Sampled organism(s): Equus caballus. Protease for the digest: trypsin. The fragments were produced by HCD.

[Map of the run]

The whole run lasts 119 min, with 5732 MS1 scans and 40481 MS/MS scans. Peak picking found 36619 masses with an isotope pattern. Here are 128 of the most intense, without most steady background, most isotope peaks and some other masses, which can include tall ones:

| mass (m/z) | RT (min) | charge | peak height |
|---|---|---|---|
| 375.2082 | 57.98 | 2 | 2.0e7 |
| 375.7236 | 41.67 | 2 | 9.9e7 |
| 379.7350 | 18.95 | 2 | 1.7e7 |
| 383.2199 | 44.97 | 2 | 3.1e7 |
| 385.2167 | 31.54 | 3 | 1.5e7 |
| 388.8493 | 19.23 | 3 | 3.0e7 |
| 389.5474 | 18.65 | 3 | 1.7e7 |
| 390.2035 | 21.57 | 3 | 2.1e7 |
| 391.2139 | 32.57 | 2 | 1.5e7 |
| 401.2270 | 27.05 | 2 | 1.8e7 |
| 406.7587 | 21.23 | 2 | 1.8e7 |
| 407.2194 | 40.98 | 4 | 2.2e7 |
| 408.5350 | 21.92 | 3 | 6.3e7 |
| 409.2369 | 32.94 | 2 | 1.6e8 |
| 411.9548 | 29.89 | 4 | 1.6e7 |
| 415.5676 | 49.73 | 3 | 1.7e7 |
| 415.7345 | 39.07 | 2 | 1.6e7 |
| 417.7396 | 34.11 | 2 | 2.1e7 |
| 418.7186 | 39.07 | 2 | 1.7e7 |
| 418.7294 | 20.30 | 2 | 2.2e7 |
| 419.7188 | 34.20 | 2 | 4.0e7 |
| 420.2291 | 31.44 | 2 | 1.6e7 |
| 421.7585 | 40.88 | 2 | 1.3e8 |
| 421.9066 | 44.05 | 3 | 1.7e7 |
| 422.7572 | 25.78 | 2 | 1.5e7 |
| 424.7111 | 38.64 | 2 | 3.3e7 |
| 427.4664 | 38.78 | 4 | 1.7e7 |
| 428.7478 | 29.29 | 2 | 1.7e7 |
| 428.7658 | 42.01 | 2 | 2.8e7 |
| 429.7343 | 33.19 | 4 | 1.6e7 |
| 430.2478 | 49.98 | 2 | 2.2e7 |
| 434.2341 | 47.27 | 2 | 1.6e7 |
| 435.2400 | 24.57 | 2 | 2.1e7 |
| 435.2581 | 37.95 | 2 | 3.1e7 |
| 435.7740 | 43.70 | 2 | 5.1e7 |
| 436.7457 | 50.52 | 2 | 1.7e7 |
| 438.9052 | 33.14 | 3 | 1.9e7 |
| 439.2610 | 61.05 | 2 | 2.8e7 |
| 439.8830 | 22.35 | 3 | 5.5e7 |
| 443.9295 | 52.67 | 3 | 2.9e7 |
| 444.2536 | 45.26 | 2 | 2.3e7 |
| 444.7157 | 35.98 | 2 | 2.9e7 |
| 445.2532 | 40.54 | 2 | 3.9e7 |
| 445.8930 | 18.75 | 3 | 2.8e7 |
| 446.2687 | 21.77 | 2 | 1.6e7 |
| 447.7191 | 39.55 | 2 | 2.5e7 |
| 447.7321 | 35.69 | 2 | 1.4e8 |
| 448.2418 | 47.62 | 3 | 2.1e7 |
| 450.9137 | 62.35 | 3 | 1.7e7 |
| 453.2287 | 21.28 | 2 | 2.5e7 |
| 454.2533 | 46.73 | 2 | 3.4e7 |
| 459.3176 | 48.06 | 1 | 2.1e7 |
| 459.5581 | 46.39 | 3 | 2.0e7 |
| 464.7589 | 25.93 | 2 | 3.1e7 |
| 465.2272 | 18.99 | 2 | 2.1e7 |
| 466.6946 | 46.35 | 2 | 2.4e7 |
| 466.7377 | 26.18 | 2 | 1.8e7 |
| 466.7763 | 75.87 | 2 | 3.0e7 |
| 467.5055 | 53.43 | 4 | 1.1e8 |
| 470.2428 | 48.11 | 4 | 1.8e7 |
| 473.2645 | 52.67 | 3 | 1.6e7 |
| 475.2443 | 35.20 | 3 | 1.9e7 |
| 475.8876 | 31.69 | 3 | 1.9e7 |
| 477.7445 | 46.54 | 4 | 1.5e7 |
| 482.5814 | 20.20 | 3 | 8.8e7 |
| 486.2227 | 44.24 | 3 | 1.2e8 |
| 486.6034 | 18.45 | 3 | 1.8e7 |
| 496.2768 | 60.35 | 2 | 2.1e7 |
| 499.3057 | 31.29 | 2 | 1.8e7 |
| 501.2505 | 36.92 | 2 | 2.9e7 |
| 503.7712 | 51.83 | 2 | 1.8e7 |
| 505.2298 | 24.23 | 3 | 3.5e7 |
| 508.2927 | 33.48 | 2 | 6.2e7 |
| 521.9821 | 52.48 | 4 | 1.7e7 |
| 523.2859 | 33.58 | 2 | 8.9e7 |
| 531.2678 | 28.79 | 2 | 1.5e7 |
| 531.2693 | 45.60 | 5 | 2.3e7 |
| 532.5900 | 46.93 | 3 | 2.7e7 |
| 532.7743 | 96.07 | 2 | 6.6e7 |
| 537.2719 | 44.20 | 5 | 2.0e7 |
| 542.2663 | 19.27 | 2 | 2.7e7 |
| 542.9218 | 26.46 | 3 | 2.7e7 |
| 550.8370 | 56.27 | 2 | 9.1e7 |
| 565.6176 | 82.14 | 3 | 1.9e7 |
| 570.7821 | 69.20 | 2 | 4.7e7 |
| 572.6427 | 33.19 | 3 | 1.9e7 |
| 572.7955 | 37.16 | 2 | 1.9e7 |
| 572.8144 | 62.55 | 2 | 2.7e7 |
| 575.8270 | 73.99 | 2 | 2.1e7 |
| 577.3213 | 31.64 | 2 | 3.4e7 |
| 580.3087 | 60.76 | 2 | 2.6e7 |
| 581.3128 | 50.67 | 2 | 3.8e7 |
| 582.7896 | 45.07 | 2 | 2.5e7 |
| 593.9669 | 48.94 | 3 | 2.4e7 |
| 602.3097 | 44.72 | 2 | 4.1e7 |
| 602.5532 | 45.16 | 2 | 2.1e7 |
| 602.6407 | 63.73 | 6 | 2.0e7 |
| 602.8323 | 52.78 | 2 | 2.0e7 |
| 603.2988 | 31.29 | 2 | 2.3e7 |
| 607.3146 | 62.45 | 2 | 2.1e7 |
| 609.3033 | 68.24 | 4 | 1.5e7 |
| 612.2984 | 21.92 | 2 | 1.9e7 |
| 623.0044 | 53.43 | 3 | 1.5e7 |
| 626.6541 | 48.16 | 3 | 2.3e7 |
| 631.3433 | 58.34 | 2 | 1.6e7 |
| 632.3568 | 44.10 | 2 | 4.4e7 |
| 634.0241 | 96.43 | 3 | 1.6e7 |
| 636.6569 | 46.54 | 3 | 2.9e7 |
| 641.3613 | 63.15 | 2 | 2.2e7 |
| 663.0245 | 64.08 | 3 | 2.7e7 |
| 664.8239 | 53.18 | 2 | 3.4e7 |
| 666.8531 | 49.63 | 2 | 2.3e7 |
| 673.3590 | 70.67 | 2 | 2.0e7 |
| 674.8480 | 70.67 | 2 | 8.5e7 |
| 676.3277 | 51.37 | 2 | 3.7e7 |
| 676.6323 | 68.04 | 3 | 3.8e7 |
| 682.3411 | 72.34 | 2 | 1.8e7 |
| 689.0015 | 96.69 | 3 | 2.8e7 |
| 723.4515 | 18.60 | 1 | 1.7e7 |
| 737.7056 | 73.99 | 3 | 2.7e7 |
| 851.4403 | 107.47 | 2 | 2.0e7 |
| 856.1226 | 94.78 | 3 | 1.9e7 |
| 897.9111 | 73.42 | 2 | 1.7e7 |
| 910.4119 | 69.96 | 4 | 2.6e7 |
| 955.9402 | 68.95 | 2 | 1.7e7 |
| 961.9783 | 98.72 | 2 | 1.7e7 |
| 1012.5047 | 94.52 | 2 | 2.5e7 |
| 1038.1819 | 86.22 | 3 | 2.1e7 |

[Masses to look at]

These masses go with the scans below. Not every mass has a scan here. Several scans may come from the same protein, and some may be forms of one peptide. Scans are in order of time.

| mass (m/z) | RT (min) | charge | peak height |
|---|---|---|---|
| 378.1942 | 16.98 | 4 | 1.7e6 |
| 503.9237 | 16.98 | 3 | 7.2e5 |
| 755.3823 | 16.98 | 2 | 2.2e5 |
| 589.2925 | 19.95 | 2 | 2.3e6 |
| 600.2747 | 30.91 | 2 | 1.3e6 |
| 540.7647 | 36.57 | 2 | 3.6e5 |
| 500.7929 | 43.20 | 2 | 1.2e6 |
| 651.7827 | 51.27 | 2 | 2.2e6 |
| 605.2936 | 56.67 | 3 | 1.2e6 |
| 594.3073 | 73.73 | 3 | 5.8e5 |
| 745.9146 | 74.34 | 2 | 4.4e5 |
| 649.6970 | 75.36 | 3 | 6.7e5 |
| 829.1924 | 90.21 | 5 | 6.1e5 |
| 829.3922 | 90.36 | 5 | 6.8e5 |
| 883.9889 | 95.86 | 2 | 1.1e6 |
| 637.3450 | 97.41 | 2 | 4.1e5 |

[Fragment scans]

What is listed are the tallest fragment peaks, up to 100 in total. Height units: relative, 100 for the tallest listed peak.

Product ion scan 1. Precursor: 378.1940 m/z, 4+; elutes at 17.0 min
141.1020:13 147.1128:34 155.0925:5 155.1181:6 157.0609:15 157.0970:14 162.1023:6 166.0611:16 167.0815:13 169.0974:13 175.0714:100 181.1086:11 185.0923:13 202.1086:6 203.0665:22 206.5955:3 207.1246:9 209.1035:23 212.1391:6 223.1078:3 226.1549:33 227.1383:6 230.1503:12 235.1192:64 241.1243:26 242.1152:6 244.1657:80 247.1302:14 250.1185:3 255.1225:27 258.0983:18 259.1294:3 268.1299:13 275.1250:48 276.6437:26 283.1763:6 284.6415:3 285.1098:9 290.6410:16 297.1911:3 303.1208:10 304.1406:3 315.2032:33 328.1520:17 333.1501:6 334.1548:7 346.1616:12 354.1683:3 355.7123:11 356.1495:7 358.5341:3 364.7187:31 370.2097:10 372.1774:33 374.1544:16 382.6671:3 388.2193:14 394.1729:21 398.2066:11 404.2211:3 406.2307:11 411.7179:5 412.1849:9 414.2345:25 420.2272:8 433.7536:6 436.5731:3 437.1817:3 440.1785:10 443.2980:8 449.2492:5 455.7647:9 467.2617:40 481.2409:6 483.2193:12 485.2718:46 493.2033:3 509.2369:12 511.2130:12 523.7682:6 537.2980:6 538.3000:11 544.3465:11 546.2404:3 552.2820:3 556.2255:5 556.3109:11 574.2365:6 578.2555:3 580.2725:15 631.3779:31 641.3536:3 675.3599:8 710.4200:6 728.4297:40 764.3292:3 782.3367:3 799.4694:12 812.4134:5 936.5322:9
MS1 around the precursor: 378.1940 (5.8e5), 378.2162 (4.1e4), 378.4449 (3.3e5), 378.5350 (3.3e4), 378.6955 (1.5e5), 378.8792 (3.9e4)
Candidate peptides:
1) DSPHHHAPSTKAPK, secure
Protein: Cystathionine beta-synthase (LOC100146156, A0A9R8NCK6)
Interpreted peaks:
y1	147.1128
a2	175.0714
b2	203.0665
y2-H2O	226.1549
y2-NH3	227.1383
y2	244.1657
y3-H2O	297.1911
y3	315.2032
internal HHA	346.1616
y7-H2O²⁺	355.7123
b6²⁺	356.1495
y10³⁺	358.5341
y7²⁺	364.7187
internal PHH	372.1774
b7-H2O²⁺	382.6671
internal STKA	388.2193
y11³⁺	404.2211
internal HHH	412.1849
internal PSTK	414.2345
y12³⁺	436.5731
b4	437.1817
y4	443.2980
internal HHHA	483.2193
internal PSTKA	485.2718
internal PHHH	509.2369
y10²⁺	537.2980
y5	544.3465
a5	546.2404
b5-H2O	556.2255
b5	574.2365
internal PHHHA	580.2725
y6	631.3779
y7-H2O	710.4200
y7	728.4297
b7-H2O	764.3292
b7	782.3367
y8	799.4694
y9	936.5322

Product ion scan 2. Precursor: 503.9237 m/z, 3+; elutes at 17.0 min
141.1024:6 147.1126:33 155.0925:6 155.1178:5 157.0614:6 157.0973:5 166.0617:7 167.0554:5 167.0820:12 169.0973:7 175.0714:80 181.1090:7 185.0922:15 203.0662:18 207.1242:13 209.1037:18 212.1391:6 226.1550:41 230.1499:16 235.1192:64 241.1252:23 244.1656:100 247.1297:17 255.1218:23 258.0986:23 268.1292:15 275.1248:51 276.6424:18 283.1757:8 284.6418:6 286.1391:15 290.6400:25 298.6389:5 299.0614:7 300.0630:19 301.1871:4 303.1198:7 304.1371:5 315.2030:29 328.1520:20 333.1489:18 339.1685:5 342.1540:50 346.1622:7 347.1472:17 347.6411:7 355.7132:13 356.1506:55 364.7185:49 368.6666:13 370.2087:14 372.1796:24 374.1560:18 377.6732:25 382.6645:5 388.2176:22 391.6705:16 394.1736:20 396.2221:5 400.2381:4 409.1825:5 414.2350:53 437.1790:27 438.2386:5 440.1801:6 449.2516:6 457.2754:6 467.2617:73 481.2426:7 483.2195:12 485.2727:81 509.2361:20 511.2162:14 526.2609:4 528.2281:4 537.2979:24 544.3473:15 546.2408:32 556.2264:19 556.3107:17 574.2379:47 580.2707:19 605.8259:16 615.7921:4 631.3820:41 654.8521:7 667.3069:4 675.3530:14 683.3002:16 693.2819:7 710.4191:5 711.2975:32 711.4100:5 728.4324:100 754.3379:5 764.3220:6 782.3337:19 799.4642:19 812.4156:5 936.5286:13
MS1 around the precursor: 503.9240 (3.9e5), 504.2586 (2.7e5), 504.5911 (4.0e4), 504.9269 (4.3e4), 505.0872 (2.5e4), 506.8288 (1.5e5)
Same neutral mass as scan 1, in a different charge state and at about the same time. Shared peaks include that scan's y3, y5, y6, y7, y7²⁺, y8, y9 and y10²⁺.
Candidate peptides:
1) DSPHHHAPSTKAPK, secure
Protein: Cystathionine beta-synthase (LOC100146156, A0A9R8NCK6)
Interpreted peaks:
internal AP-CO	141.1024
y1	147.1126
internal SP-CO	157.0973
internal SP-H2O	167.0820
internal AP	169.0973
a2	175.0714
internal HA-CO	181.1090
internal SP	185.0922
b2	203.0662
internal PH-CO	207.1242
internal HA	209.1037
internal TK-H2O	212.1391
y2-H2O	226.1550
internal TK	230.1499
internal PH	235.1192
y2	244.1656
internal HH-CO	247.1297
internal PST-H2O	268.1292
internal HH	275.1248
internal TKA-H2O	283.1757
internal PST	286.1391
internal TKA	301.1871
y3	315.2030
internal HHA	346.1622
b6-H2O²⁺	347.1472
y7-H2O²⁺	355.7132
b6²⁺	356.1506
y7²⁺	364.7185
internal PHH	372.1796
b7-H2O²⁺	382.6645
internal STKA	388.2176
b7²⁺	391.6705
y8²⁺	400.2381
a4	409.1825
internal PSTK	414.2350
b4	437.1790
internal HHHA	483.2195
internal PSTKA	485.2727
internal PHHH	509.2361
y10²⁺	537.2979
y5	544.3473
a5	546.2408
b5-H2O	556.2264
b5	574.2379
internal PHHHA	580.2707
y11²⁺	605.8259
y6	631.3820
a6	683.3002
b6-H2O	693.2819
y7-H2O	710.4191
b6	711.2975
y7-NH3	711.4100
y7	728.4324
a7	754.3379
b7-H2O	764.3220
b7	782.3337
y8	799.4642
y9	936.5286

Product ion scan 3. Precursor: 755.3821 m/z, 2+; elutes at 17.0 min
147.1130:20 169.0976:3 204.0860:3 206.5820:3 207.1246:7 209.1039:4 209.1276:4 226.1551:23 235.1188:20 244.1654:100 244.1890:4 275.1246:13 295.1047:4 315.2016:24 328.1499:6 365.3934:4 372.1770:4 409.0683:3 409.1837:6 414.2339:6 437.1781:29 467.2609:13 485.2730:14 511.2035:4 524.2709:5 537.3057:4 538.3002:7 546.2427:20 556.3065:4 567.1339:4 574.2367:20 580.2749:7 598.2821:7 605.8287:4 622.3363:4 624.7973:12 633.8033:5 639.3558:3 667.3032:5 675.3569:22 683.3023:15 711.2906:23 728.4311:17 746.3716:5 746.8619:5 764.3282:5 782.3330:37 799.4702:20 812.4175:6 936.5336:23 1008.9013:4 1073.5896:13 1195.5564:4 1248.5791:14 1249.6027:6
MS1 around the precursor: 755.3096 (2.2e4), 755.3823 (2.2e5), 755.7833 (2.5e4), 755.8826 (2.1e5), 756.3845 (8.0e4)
Same neutral mass as scan 2, in a different charge state and at about the same time. Shared peaks include scan 2's y1, y2, y3, y7, y8, y9, y10²⁺ and y11²⁺.
Candidate peptides:
1) DSPHHHAPSTKAPK, secure
Protein: Cystathionine beta-synthase (LOC100146156, A0A9R8NCK6)
Interpreted peaks:
y1	147.1130
internal AP	169.0976
internal PH-CO	207.1246
internal HA	209.1039
y2-H2O	226.1551
internal PH	235.1188
y2	244.1654
internal HH	275.1246
y3	315.2016
internal PHH	372.1770
a4	409.1837
internal PSTK	414.2339
b4	437.1781
internal PSTKA	485.2730
y10²⁺	537.3057
a5	546.2427
b5	574.2367
internal PHHHA	580.2749
b11²⁺	598.2821
y11²⁺	605.8287
b12-H2O²⁺	624.7973
b12²⁺	633.8033
a6	683.3023
b6	711.2906
y7	728.4311
precursor-H2O²⁺	746.3716
precursor-NH3²⁺	746.8619
b7-H2O	764.3282
b7	782.3330
y8	799.4702
y9	936.5336
y10	1073.5896
b11	1195.5564
b12-H2O	1248.5791

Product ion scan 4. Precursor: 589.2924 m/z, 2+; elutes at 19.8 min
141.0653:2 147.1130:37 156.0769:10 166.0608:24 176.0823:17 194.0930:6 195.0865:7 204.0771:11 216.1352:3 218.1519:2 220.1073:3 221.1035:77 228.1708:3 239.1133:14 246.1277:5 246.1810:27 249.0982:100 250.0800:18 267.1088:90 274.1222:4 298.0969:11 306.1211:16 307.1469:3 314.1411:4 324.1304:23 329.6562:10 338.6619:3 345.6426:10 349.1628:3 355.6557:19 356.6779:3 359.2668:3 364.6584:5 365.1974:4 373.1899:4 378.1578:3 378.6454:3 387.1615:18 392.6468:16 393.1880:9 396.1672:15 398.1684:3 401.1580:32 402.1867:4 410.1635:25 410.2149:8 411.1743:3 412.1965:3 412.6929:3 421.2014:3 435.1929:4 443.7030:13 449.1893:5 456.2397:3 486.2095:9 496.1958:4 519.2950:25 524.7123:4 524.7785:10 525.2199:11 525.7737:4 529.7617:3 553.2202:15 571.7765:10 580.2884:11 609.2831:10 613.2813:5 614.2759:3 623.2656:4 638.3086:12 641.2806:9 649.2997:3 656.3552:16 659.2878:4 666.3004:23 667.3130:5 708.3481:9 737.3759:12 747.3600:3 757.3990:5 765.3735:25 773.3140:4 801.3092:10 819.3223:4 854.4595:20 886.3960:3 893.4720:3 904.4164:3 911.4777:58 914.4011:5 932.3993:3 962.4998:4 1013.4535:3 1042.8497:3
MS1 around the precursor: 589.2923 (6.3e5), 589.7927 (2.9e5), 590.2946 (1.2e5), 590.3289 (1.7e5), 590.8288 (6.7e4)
Candidate peptides: not identified

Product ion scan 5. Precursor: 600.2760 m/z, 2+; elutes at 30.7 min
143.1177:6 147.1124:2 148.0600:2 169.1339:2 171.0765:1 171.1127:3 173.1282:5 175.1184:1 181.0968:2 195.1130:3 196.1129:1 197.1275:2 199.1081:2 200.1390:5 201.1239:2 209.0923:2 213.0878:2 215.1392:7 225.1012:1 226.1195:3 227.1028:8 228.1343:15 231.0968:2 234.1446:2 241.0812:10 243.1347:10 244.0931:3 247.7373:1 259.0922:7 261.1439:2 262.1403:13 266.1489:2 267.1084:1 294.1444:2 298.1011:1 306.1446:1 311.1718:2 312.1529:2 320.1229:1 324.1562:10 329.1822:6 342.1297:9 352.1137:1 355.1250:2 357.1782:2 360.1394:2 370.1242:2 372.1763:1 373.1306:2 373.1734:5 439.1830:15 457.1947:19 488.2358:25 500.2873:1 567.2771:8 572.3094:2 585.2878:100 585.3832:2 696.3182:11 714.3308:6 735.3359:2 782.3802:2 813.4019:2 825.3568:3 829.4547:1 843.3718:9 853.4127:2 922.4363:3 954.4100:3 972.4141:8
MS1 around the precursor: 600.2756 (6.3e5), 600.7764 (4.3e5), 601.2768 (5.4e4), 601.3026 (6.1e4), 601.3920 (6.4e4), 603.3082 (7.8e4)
Candidate peptides:
1) GGLEEEPPEDK, secure
Protein: Cystathionine beta-synthase (LOC100146156, A0A9R8NCK6)
Interpreted peaks:
internal GL-CO	143.1177
y1	147.1124
internal GL	171.1127
internal PP	195.1130
internal EP-CO	199.1081
a3	200.1390
internal EP-H2O	209.0923
internal LE-CO	215.1392
internal EP	227.1028
b3	228.1343
internal EE-CO	231.0968
internal EE-H2O	241.0812
internal LE	243.1347
internal EE	259.0922
y2	262.1403
internal EPP-H2O	306.1446
internal EPP	324.1562
a4	329.1822
internal PED	342.1297
b4	357.1782
internal LEE	372.1763
y3-H2O	373.1734
internal PPED	439.1830
y4	488.2358
y5-H2O	567.2771
y5	585.2878
y6-H2O	696.3182
y6	714.3308
y7-H2O	825.3568
y7	843.3718
y8-H2O	954.4100
y8	972.4141

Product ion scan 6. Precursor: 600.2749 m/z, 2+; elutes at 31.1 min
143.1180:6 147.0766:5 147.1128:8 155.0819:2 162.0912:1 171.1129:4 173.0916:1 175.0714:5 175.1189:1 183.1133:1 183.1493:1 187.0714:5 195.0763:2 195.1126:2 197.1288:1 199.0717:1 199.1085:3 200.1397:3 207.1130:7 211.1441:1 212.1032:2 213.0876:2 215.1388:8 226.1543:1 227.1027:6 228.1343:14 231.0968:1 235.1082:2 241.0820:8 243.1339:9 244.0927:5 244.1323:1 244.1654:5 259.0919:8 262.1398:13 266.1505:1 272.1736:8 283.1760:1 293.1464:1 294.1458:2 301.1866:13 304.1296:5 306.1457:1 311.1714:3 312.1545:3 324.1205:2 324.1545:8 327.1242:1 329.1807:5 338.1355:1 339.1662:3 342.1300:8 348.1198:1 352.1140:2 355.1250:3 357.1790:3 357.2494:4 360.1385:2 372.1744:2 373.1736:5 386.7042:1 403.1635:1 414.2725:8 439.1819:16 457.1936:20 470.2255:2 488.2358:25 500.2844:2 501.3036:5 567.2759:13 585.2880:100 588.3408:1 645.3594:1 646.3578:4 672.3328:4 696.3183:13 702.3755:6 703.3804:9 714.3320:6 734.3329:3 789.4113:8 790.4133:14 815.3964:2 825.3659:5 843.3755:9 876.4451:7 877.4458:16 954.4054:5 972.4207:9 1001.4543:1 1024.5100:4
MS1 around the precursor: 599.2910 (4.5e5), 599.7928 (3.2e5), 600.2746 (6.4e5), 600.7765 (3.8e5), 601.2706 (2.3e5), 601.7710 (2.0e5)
The same precursor as scan 5 and at about the same time. Shared peaks include that scan's b4, y1, y2, y4, y5, y6, y7 and y8.
Candidate peptides:
1) GGLEEEPPEDK, secure
Protein: Cystathionine beta-synthase (LOC100146156, A0A9R8NCK6)
Interpreted peaks:
internal GL-CO	143.1180
y1	147.1128
internal GL	171.1129
internal PP	195.1126
internal EP-CO	199.1085
a3	200.1397
internal LE-CO	215.1388
internal EP	227.1027
b3	228.1343
internal EE-CO	231.0968
internal EE-H2O	241.0820
internal LE	243.1339
y2-H2O	244.1323
internal EE	259.0919
y2	262.1398
y5²⁺	293.1464
internal EPP-H2O	306.1457
internal PED-H2O	324.1205
internal EPP	324.1545
a4	329.1807
b4-H2O	339.1662
internal PED	342.1300
b4	357.1790
internal LEE	372.1744
y3-H2O	373.1736
internal PPED	439.1819
y4-H2O	470.2255
y4	488.2358
y5-H2O	567.2759
y5	585.2880
y6-H2O	696.3183
y6	714.3320
y7-H2O	825.3659
y7	843.3755
y8-H2O	954.4054
y8	972.4207

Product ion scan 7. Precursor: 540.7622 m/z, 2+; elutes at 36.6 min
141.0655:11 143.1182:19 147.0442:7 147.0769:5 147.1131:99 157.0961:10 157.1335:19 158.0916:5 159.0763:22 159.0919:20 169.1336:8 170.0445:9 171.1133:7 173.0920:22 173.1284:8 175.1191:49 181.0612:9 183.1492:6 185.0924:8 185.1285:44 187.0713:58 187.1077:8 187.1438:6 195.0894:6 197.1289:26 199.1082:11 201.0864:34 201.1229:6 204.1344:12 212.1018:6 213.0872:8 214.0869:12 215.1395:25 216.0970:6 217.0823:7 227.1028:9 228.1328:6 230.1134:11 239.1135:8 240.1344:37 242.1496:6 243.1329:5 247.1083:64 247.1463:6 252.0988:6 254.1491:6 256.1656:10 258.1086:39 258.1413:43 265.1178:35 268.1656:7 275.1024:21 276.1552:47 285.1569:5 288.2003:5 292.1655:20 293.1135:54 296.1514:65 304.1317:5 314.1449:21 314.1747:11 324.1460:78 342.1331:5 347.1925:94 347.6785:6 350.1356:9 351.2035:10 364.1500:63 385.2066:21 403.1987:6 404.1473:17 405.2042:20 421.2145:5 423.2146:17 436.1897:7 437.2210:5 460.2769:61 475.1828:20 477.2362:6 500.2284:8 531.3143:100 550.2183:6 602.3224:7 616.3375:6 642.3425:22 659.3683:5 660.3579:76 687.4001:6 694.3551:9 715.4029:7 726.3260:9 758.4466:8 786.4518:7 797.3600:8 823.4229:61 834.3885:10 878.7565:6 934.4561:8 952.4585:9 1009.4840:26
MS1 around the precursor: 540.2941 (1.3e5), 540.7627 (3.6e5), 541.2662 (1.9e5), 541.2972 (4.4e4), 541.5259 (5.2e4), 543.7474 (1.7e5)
Candidate peptides:
1) AGEYEALAEK, secure
Protein: Formimidoyltransferase-cyclodeaminase (FTCD, F6RXZ6)
Interpreted peaks:
y1	147.1131
a3	230.1134
internal ALA	256.1656
b3	258.1086
y2	276.1552
y3	347.1925
internal GEY	350.1356
internal YEA	364.1500
internal EALA	385.2066
y4	460.2769
internal YEAL	477.2362
y5	531.3143
b5	550.2183
y6-H2O	642.3425
y6	660.3579
y7	823.4229
y8-H2O	934.4561
y8	952.4585
y9	1009.4840

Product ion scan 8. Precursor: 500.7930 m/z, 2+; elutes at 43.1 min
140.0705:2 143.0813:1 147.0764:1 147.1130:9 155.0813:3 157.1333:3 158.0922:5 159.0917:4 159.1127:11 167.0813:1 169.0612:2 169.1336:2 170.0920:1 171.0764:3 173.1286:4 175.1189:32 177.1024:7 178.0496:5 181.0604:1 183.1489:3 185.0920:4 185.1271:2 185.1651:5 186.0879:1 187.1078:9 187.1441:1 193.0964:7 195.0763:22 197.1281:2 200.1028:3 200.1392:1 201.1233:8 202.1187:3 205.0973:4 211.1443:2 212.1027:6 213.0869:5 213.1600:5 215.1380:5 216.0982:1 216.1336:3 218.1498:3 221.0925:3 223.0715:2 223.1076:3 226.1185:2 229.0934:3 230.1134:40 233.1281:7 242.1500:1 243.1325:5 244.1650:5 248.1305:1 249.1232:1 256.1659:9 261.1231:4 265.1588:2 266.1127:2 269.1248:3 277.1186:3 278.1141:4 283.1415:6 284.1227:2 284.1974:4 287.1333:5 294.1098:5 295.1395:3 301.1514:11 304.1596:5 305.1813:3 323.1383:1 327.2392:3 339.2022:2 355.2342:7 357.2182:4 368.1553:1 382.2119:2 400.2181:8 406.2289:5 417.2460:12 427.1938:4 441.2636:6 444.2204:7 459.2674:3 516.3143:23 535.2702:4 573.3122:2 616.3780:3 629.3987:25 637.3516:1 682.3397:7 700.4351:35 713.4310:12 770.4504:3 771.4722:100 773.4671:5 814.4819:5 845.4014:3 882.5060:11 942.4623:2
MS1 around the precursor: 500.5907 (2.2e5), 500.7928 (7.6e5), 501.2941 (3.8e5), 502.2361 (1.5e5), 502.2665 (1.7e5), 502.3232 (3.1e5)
Candidate peptides:
1) TQAALVLER, secure
Protein: Formimidoyltransferase-cyclodeaminase (FTCD, F6RXZ6)
Interpreted peaks:
internal AA	143.0813
internal AL-CO	157.1333
y1-NH3	158.0922
y1	175.1189
internal AL	185.1271
internal LV-CO	185.1651
internal QA	200.1028
a2	202.1187
b2-H2O	212.1027
b2-NH3	213.0869
internal LV	213.1600
internal LE-CO	215.1380
b2	230.1134
internal LE	243.1325
internal AAL	256.1659
b3-H2O	283.1415
b3-NH3	284.1227
internal ALV	284.1974
y2-NH3	287.1333
b3	301.1514
y2	304.1596
internal AALV	355.2342
y3-NH3	400.2181
y3	417.2460
y8-H2O²⁺	441.2636
y4	516.3143
y5	629.3987
y6	700.4351
y7	771.4722
y8-NH3	882.5060

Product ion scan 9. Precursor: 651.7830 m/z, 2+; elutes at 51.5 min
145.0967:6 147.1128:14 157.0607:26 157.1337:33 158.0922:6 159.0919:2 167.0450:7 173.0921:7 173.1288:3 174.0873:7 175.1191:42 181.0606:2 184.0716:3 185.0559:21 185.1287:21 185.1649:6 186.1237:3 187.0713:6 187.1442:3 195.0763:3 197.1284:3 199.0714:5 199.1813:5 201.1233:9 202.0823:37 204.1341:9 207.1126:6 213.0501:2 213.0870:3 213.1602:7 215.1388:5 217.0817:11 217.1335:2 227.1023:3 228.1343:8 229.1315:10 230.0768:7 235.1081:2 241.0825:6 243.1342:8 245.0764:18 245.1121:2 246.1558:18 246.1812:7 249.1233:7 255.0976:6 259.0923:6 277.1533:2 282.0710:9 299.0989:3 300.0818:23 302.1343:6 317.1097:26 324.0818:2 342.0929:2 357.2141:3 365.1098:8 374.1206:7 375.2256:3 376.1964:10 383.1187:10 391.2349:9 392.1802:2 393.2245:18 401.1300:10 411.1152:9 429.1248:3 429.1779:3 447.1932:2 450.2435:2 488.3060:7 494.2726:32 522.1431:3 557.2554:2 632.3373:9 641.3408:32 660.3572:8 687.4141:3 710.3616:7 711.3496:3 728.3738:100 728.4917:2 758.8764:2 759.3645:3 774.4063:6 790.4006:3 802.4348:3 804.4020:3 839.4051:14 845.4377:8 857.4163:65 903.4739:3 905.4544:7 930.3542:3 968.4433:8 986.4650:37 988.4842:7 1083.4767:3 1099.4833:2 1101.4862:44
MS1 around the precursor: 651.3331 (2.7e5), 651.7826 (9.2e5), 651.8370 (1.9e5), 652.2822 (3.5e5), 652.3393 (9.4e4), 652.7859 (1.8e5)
Candidate peptides:
1) SNDEESFTFAR, secure
Protein: Cystathionine beta-synthase (LOC100146156, A0A9R8NCK6)
Interpreted peaks:
y1-NH3	158.0922
a2	174.0873
y1	175.1191
b2-H2O	184.0716
b2-NH3	185.0559
internal ES-H2O	199.0714
b2	202.0823
internal SF-CO	207.1126
internal ES	217.0817
y2-NH3	229.1315
internal ND	230.0768
internal SF	235.1081
internal EE-H2O	241.0825
internal DE	245.0764
y2	246.1558
internal FT	249.1233
internal EE	259.0923
b3-H2O	299.0989
b3-NH3	300.0818
b3	317.1097
internal DEE	374.1206
y3-NH3	376.1964
y3	393.2245
b4-NH3	429.1248
y4	494.2726
y5	641.3408
y6-H2O	710.3616
y6-NH3	711.3496
y6	728.3738
y7-H2O	839.4051
y7	857.4163
y8-H2O	968.4433
y8	986.4650
y9-H2O	1083.4767
y9	1101.4862

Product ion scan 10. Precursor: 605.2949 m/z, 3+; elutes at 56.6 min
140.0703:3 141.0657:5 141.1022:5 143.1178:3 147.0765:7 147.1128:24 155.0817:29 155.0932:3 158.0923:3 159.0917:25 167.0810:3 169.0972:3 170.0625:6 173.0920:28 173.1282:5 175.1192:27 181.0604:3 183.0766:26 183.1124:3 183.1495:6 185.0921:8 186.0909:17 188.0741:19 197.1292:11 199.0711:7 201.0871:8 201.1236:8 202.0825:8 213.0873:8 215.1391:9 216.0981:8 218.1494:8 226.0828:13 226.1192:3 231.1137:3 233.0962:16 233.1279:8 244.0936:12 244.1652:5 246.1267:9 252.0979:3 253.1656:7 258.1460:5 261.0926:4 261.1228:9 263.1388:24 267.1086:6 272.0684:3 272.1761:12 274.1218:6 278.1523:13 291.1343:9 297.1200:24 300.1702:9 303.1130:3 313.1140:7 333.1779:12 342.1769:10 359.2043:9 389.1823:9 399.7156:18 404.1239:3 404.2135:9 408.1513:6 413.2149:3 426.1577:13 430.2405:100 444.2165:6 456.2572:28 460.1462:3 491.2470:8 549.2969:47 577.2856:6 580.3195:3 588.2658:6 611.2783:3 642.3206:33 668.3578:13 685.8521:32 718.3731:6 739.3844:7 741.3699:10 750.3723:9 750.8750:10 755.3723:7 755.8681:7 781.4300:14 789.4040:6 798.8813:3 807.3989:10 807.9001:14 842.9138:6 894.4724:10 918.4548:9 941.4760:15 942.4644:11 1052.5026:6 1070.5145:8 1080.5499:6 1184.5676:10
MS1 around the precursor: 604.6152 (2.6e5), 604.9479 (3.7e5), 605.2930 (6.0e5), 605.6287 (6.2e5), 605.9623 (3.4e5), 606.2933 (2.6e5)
Candidate peptides:
1) EANEC(cam)LWIRPDAPSR, secure
Protein: Cystathionine beta-synthase (LOC100146156, A0A9R8NCK6)
Interpreted peaks:
internal AP-CO	141.1022
y1-NH3	158.0923
immonium W	159.0917
internal PS-H2O	167.0810
internal AP	169.0972
a2	173.0920
y1	175.1192
b2-H2O	183.0766
internal PS	185.0921
b2	201.0871
internal PD	213.0873
internal NE-CO	216.0981
internal NE-H2O	226.0828
internal NE	244.0936
internal C(cam)L-CO	246.1267
internal LW-CO	272.1761
internal C(cam)L	274.1218
b3-H2O	297.1200
internal LW	300.1702
y3-NH3	342.1769
y3	359.2043
y7²⁺	399.7156
internal NEC(cam)	404.1239
y4-NH3	413.2149
b4-H2O	426.1577
y4	430.2405
y8²⁺	456.2572
y9²⁺	549.2969
y6	642.3206
y11²⁺	685.8521
y12-H2O²⁺	741.3699
y12²⁺	750.3723
y12²⁺+i	750.8750
y13-NH3²⁺	798.8813
y13²⁺	807.3989
y13²⁺+i	807.9001
y14²⁺	842.9138
y8-NH3	894.4724
y9-NH3	1080.5499

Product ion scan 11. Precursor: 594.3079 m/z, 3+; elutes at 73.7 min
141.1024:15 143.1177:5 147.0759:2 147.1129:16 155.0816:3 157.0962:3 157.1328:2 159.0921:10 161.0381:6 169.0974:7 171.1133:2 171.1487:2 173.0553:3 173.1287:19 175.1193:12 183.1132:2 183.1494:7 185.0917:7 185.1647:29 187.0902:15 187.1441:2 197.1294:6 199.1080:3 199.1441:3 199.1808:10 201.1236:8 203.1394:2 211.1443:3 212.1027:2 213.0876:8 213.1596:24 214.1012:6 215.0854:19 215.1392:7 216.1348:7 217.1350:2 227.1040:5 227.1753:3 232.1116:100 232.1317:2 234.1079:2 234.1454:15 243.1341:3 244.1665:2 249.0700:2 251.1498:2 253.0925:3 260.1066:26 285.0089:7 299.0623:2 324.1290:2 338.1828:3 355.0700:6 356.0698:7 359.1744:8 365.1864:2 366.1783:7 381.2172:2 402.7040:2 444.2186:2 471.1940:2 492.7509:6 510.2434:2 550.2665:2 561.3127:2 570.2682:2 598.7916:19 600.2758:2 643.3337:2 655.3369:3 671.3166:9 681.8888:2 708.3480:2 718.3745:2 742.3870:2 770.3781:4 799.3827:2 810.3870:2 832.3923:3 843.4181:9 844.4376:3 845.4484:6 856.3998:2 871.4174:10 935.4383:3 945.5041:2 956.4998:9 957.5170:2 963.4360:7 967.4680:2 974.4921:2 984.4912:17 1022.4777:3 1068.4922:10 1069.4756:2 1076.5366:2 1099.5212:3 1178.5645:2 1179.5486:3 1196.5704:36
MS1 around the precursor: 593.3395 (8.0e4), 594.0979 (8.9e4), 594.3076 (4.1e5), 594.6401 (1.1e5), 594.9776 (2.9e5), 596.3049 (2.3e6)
Candidate peptides:
1) C(cam)VVILPDSVRNYMSK, secure
Protein: Cystathionine beta-synthase (LOC100146156, A0A9R8NCK6)
Interpreted peaks:
y1	147.1129
y2-H2O	216.1348
a2	232.1116
y2	234.1454
b2	260.1066
b3	359.1744
y3	365.1864
y8²⁺	492.7509
y4-H2O	510.2434
y9²⁺	550.2665
b10-H2O²⁺	561.3127
y10²⁺	598.7916
y11²⁺	655.3369
y8-NH3	967.4680
y8	984.4912
y9	1099.5212
y10-H2O	1178.5645
y10-NH3	1179.5486
y10	1196.5704

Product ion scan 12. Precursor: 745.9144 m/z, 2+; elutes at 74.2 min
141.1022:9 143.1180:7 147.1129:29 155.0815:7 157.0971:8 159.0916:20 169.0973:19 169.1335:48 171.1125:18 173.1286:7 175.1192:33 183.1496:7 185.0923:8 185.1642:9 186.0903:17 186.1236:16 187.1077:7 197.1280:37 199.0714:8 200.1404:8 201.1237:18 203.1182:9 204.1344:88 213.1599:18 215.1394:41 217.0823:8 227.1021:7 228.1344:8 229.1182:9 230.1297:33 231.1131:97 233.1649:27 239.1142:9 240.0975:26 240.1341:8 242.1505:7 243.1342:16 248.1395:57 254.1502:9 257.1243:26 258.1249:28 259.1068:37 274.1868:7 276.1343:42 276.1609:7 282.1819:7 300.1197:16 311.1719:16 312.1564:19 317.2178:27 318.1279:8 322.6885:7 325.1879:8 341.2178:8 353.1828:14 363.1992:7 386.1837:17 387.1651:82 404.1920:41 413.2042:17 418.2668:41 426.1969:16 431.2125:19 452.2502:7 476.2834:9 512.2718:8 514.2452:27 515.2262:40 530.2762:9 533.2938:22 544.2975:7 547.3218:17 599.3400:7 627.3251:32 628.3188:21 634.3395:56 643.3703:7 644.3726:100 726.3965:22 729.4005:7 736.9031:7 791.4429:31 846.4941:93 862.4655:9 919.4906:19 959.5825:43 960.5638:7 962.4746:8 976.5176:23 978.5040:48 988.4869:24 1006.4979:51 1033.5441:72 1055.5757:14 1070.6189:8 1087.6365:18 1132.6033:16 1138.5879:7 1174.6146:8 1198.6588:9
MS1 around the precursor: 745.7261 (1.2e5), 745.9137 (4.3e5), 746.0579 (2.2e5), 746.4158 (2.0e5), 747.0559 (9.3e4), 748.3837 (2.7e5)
Candidate peptides:
1) QFQQIVLTDTLGK, secure
Protein: Cystathionine beta-synthase (LOC100146156, A0A9R8NCK6)
Interpreted peaks:
internal LG-CO	143.1180
y1	147.1129
internal LG	171.1125
internal IV-CO	185.1642
y2-H2O	186.1236
y2-NH3	187.1077
internal LT-H2O	197.1280
internal TD-H2O	199.0714
y2	204.1344
internal IV	213.1599
internal LT	215.1394
internal TD	217.0823
internal QI	242.1505
a2	248.1395
internal QQ	257.1243
b2-H2O	258.1249
b2-NH3	259.1068
b2	276.1343
internal TDT-H2O	300.1197
y3	317.2178
internal TDT	318.1279
internal QIV	341.2178
b3-H2O	386.1837
b3-NH3	387.1651
b3	404.1920
y4	418.2668
internal LTDT	431.2125
b4-H2O	514.2452
b4-NH3	515.2262
y5	533.2938
y11-H2O²⁺	599.3400
b5-H2O	627.3251
y6	634.3395
b6-H2O	726.3965
precursor-H2O²⁺	736.9031
y8	846.4941
y9	959.5825
y10-NH3	1070.6189
y10	1087.6365
b10	1174.6146
y11-NH3	1198.6588

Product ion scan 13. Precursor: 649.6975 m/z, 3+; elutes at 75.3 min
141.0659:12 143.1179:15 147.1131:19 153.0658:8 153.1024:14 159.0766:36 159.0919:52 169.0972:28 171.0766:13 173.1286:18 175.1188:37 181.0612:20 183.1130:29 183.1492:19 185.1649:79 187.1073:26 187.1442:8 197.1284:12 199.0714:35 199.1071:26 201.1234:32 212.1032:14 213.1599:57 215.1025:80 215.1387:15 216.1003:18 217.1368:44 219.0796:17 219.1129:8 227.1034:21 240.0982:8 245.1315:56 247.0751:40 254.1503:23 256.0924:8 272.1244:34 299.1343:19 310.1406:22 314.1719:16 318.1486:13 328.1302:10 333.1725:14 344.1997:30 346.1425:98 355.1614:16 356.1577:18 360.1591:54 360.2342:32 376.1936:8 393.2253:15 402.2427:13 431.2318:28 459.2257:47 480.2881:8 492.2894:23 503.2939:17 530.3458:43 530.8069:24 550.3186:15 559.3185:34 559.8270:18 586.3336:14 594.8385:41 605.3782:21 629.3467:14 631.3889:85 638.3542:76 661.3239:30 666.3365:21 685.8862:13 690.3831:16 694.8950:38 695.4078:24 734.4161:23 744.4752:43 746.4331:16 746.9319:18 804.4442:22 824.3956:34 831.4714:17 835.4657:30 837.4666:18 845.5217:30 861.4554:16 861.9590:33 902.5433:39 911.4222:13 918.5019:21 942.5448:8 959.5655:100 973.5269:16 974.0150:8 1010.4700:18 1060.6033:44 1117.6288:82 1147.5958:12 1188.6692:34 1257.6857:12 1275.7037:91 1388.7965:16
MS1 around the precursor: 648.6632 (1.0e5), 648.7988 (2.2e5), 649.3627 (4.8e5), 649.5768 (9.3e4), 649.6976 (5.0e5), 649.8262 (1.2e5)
Candidate peptides:
1) VDMLVISAGTGGTITGIGRK with an M+1 precursor, secure
Protein: Cystathionine beta-synthase (LOC100146156, A0A9R8NCK6)
Interpreted peaks:
internal SA-H2O	141.0659
y1	147.1131
internal SA	159.0766
internal IS-CO	173.1286
internal IS-H2O	183.1130
internal LV-CO	185.1649
a2	187.1073
internal TI-CO	187.1442
internal TI-H2O	197.1284
internal IS	201.1234
internal LV	213.1599
b2	215.1025
internal TI	215.1387
internal ML-CO	217.1368
internal DM-CO	219.0796
internal ML	245.1315
internal DM	247.0751
a3	318.1486
b3-H2O	328.1302
internal MLV	344.1997
b3	346.1425
internal DML	360.1591
y3	360.2342
a4	431.2318
b4	459.2257
y10²⁺	480.2881
y5	530.3458
y11²⁺	530.8069
y12-H2O²⁺	550.3186
y12²⁺	559.3185
y13-NH3²⁺	586.3336
y13²⁺	594.8385
y14-H2O²⁺	629.3467
y6	631.3889
y14²⁺	638.3542
y15-H2O²⁺	685.8862
y15²⁺	694.8950
y7	744.4752
y8	845.5217
y9	902.5433
y10-NH3	942.5448
y10	959.5655
y11	1060.6033
y12	1117.6288
y13	1188.6692
y14-H2O	1257.6857
y14	1275.7037
y15	1388.7965

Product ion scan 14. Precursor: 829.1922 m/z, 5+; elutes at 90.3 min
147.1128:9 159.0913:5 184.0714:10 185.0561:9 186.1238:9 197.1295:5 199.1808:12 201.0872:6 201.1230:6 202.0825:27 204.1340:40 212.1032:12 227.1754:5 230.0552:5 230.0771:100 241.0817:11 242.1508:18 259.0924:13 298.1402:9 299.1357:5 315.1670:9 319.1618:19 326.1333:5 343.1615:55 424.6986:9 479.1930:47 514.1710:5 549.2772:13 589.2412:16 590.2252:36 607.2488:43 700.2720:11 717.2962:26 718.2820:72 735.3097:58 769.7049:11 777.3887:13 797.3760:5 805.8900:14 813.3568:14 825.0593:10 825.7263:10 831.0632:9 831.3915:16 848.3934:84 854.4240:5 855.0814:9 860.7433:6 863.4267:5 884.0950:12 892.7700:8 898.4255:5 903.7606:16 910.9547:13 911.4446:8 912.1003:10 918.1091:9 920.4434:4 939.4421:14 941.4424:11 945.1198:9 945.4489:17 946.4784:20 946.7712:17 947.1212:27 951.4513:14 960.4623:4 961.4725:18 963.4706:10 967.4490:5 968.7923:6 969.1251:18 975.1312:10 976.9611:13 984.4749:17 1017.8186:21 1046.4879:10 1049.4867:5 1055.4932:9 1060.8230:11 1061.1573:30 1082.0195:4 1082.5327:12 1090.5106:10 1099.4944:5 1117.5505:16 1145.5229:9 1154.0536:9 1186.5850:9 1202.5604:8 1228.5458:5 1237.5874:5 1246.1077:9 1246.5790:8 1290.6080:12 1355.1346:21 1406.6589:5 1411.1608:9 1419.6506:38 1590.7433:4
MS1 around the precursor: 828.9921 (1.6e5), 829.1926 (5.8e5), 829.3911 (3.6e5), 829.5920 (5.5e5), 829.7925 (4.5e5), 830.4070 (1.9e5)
Candidate peptides:
1) NDIPNSHILDQYRNASNPLAHYDTTAEEILQQC(cam)DGK with an M+1 precursor, probable
Protein: Cystathionine beta-synthase (LOC100146156, A0A9R8NCK6)
Interpreted peaks:
y1	147.1128
y2-H2O	186.1238
internal IL-CO	199.1808
internal AE	201.0872
a2	202.0825
y2	204.1340
internal PN	212.1032
internal IL	227.1754
b2	230.0771
internal EE-H2O	241.0817
internal LQ	242.1508
internal EE	259.0924
internal PNS	299.1357
a3	315.1670
y3	319.1618
b3-NH3	326.1333
b3	343.1615
y7²⁺	424.6986
y4	479.1930
internal PNSHI	549.2772
y5-H2O	589.2412
y5-NH3	590.2252
y5	607.2488
y6-H2O	717.2962
y6-NH3	718.2820
y6	735.3097
y21³⁺	797.3760
y7	848.3934
y8	961.4725
b17²⁺	976.9611
b27³⁺	1017.8186
y18²⁺	1046.4879
b28³⁺	1060.8230
b28³⁺+i	1061.1573
b19²⁺	1082.0195
y9	1090.5106
b20²⁺	1117.5505
y11	1290.6080
b28²⁺	1590.7433

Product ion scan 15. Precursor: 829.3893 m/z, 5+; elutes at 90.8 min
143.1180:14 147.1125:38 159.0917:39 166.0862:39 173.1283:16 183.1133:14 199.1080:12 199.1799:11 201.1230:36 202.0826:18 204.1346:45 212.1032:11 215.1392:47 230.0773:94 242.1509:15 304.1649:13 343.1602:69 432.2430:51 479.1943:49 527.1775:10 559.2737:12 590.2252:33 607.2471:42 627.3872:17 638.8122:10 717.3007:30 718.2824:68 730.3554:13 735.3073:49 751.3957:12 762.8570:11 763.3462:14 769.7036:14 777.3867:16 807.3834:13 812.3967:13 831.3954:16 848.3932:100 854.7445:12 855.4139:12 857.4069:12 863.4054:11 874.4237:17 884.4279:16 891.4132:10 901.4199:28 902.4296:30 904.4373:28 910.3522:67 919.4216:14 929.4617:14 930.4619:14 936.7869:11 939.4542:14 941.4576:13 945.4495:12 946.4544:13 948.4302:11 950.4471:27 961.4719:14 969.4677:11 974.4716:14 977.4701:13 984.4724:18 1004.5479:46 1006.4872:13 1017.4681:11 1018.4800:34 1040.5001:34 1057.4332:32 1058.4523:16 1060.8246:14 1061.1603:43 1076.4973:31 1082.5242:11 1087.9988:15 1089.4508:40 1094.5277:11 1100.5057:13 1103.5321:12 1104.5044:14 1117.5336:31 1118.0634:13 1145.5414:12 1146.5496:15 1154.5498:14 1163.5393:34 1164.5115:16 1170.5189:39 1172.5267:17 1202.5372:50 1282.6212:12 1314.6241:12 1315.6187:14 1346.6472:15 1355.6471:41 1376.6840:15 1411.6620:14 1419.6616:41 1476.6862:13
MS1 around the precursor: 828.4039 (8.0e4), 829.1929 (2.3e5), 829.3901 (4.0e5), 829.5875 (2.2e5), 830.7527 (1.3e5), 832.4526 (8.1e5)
Candidate peptides:
1) NDIPNSHILDQYRNASN(deam)PLAHYDTTAEEILQQC(cam)DGK with an M+1 precursor, outside chance
2) NDIPNSHILDQYRN(deam)ASNPLAHYDTTAEEILQQC(cam)DGK with an M+1 precursor, outside chance
3) NDIPN(deam)SHILDQYRNASNPLAHYDTTAEEILQQC(cam)DGK with an M+1 precursor, outside chance
4) NDIPNSHILDQ(deam)YRNASNPLAHYDTTAEEILQQC(cam)DGK with an M+1 precursor, outside chance
Protein: Cystathionine beta-synthase (LOC100146156, A0A9R8NCK6)
Interpreted peaks (top candidate):
y1	147.1125
a2	202.0826
y2	204.1346
b2	230.0773
b3	343.1602
y4	479.1943
y5-NH3	590.2252
y5	607.2471
y6-H2O	717.3007
y6-NH3	718.2824
y19³⁺	730.3554
y6	735.3073
y7	848.3932
y8	961.4719
b17²⁺	977.4701
b18-NH3²⁺	1017.4681
b28³⁺	1061.1603
b19²⁺	1082.5242
b20²⁺	1118.0634
y10-NH3	1202.5372

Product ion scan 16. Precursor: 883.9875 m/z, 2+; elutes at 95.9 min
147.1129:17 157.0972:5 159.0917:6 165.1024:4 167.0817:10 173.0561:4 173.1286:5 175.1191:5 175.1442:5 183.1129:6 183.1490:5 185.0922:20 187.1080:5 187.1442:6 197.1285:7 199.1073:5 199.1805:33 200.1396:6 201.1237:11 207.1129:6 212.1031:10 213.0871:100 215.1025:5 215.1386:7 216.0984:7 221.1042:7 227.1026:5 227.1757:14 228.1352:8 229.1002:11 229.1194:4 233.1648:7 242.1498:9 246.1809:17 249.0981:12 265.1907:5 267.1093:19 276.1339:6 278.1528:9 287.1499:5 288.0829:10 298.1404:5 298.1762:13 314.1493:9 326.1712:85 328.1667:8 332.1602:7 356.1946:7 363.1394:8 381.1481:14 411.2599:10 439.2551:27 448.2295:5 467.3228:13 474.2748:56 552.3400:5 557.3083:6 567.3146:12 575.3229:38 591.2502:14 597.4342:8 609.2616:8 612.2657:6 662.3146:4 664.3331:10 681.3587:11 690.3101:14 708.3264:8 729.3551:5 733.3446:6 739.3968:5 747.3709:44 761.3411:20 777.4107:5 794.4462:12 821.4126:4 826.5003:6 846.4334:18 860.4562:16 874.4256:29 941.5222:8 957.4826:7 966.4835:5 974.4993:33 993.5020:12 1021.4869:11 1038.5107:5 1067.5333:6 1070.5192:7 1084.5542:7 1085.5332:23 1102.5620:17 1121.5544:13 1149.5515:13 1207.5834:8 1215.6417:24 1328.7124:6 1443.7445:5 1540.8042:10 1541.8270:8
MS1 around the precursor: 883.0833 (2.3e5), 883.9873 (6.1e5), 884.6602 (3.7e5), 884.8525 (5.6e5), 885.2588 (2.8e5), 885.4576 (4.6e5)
Candidate peptides:
1) ILPDILQNIGDTPMVK, secure
Protein: Cystathionine beta-synthase (LOC100146156, A0A9R8NCK6)
Interpreted peaks:
y1	147.1129
a2	199.1805
b2	227.1757
y2	246.1809
internal LPD	326.1712
internal PMV	328.1667
internal LQN	356.1946
a4	411.2599
b4	439.2551
y4	474.2748
b5	552.3400
y5-H2O	557.3083
internal PDILQ	567.3146
y5	575.3229
internal PDILQN	681.3587
y7-H2O	729.3551
y7	747.3709
y8	860.4562
y9	974.4993
y10-H2O	1084.5542
y10-NH3	1085.5332
y10	1102.5620
y11	1215.6417
y13	1443.7445
y14	1540.8042
Apparently also in the isolation window: FRC(cam)PEALFQPSFLGMESC(cam)GIHETTFNSIMK (4+), giving y2 278.1528, b6 761.3411, b7 874.4256, b8 1021.4869, y9 1070.5192, b9 1149.5515, y10 1207.5834

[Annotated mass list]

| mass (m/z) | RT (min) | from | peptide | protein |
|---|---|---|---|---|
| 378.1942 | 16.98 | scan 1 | DSPHHHAPSTKAPK | Cystathionine beta-synthase (A0A9R8NCK6) |
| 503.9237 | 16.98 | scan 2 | DSPHHHAPSTKAPK | Cystathionine beta-synthase (A0A9R8NCK6) |
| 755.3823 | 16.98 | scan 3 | DSPHHHAPSTKAPK | Cystathionine beta-synthase (A0A9R8NCK6) |
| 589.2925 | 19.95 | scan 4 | unknown | - |
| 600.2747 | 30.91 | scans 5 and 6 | GGLEEEPPEDK | Cystathionine beta-synthase (A0A9R8NCK6) |
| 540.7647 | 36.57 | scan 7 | AGEYEALAEK | FTCD |
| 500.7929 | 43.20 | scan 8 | TQAALVLER | FTCD |
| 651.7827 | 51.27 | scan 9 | SNDEESFTFAR | Cystathionine beta-synthase (A0A9R8NCK6) |
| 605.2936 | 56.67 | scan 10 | EANEC(cam)LWIRPDAPSR | Cystathionine beta-synthase (A0A9R8NCK6) |
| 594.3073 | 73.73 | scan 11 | C(cam)VVILPDSVRNYMSK | Cystathionine beta-synthase (A0A9R8NCK6) |
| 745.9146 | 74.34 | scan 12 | QFQQIVLTDTLGK | Cystathionine beta-synthase (A0A9R8NCK6) |
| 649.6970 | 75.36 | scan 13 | VDMLVISAGTGGTITGIGRK with an M+1 precursor | Cystathionine beta-synthase (A0A9R8NCK6) |
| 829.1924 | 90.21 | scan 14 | NDIPNSHILDQYRNASNPLAHYDTTAEEILQQC(cam)DGK with an M+1 precursor | Cystathionine beta-synthase (A0A9R8NCK6) |
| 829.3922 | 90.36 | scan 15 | NDIPNSHILDQYRNASN(deam)PLAHYDTTAEEILQQC(cam)DGK with an M+1 precursor (uncertain) | Cystathionine beta-synthase (A0A9R8NCK6) |
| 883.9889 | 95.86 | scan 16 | ILPDILQNIGDTPMVK | Cystathionine beta-synthase (A0A9R8NCK6) |
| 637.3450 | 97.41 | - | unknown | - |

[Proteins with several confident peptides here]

- Scans 1, 2, 3, 5, 6, 9, 10, 11, 12, 13, 14, 15 and 16: 9 peptides of Cystathionine beta-synthase (LOC100146156, A0A9R8NCK6). These scans cover residues 26-51, 62-91, 212-267, 326-336, 370-384 and 486-498 of its 724 residues.
- Scans 7 and 8: 2 peptides of Formimidoyltransferase-cyclodeaminase (FTCD, F6RXZ6). These scans cover residues 143-152 and 527-535 of its 541 residues.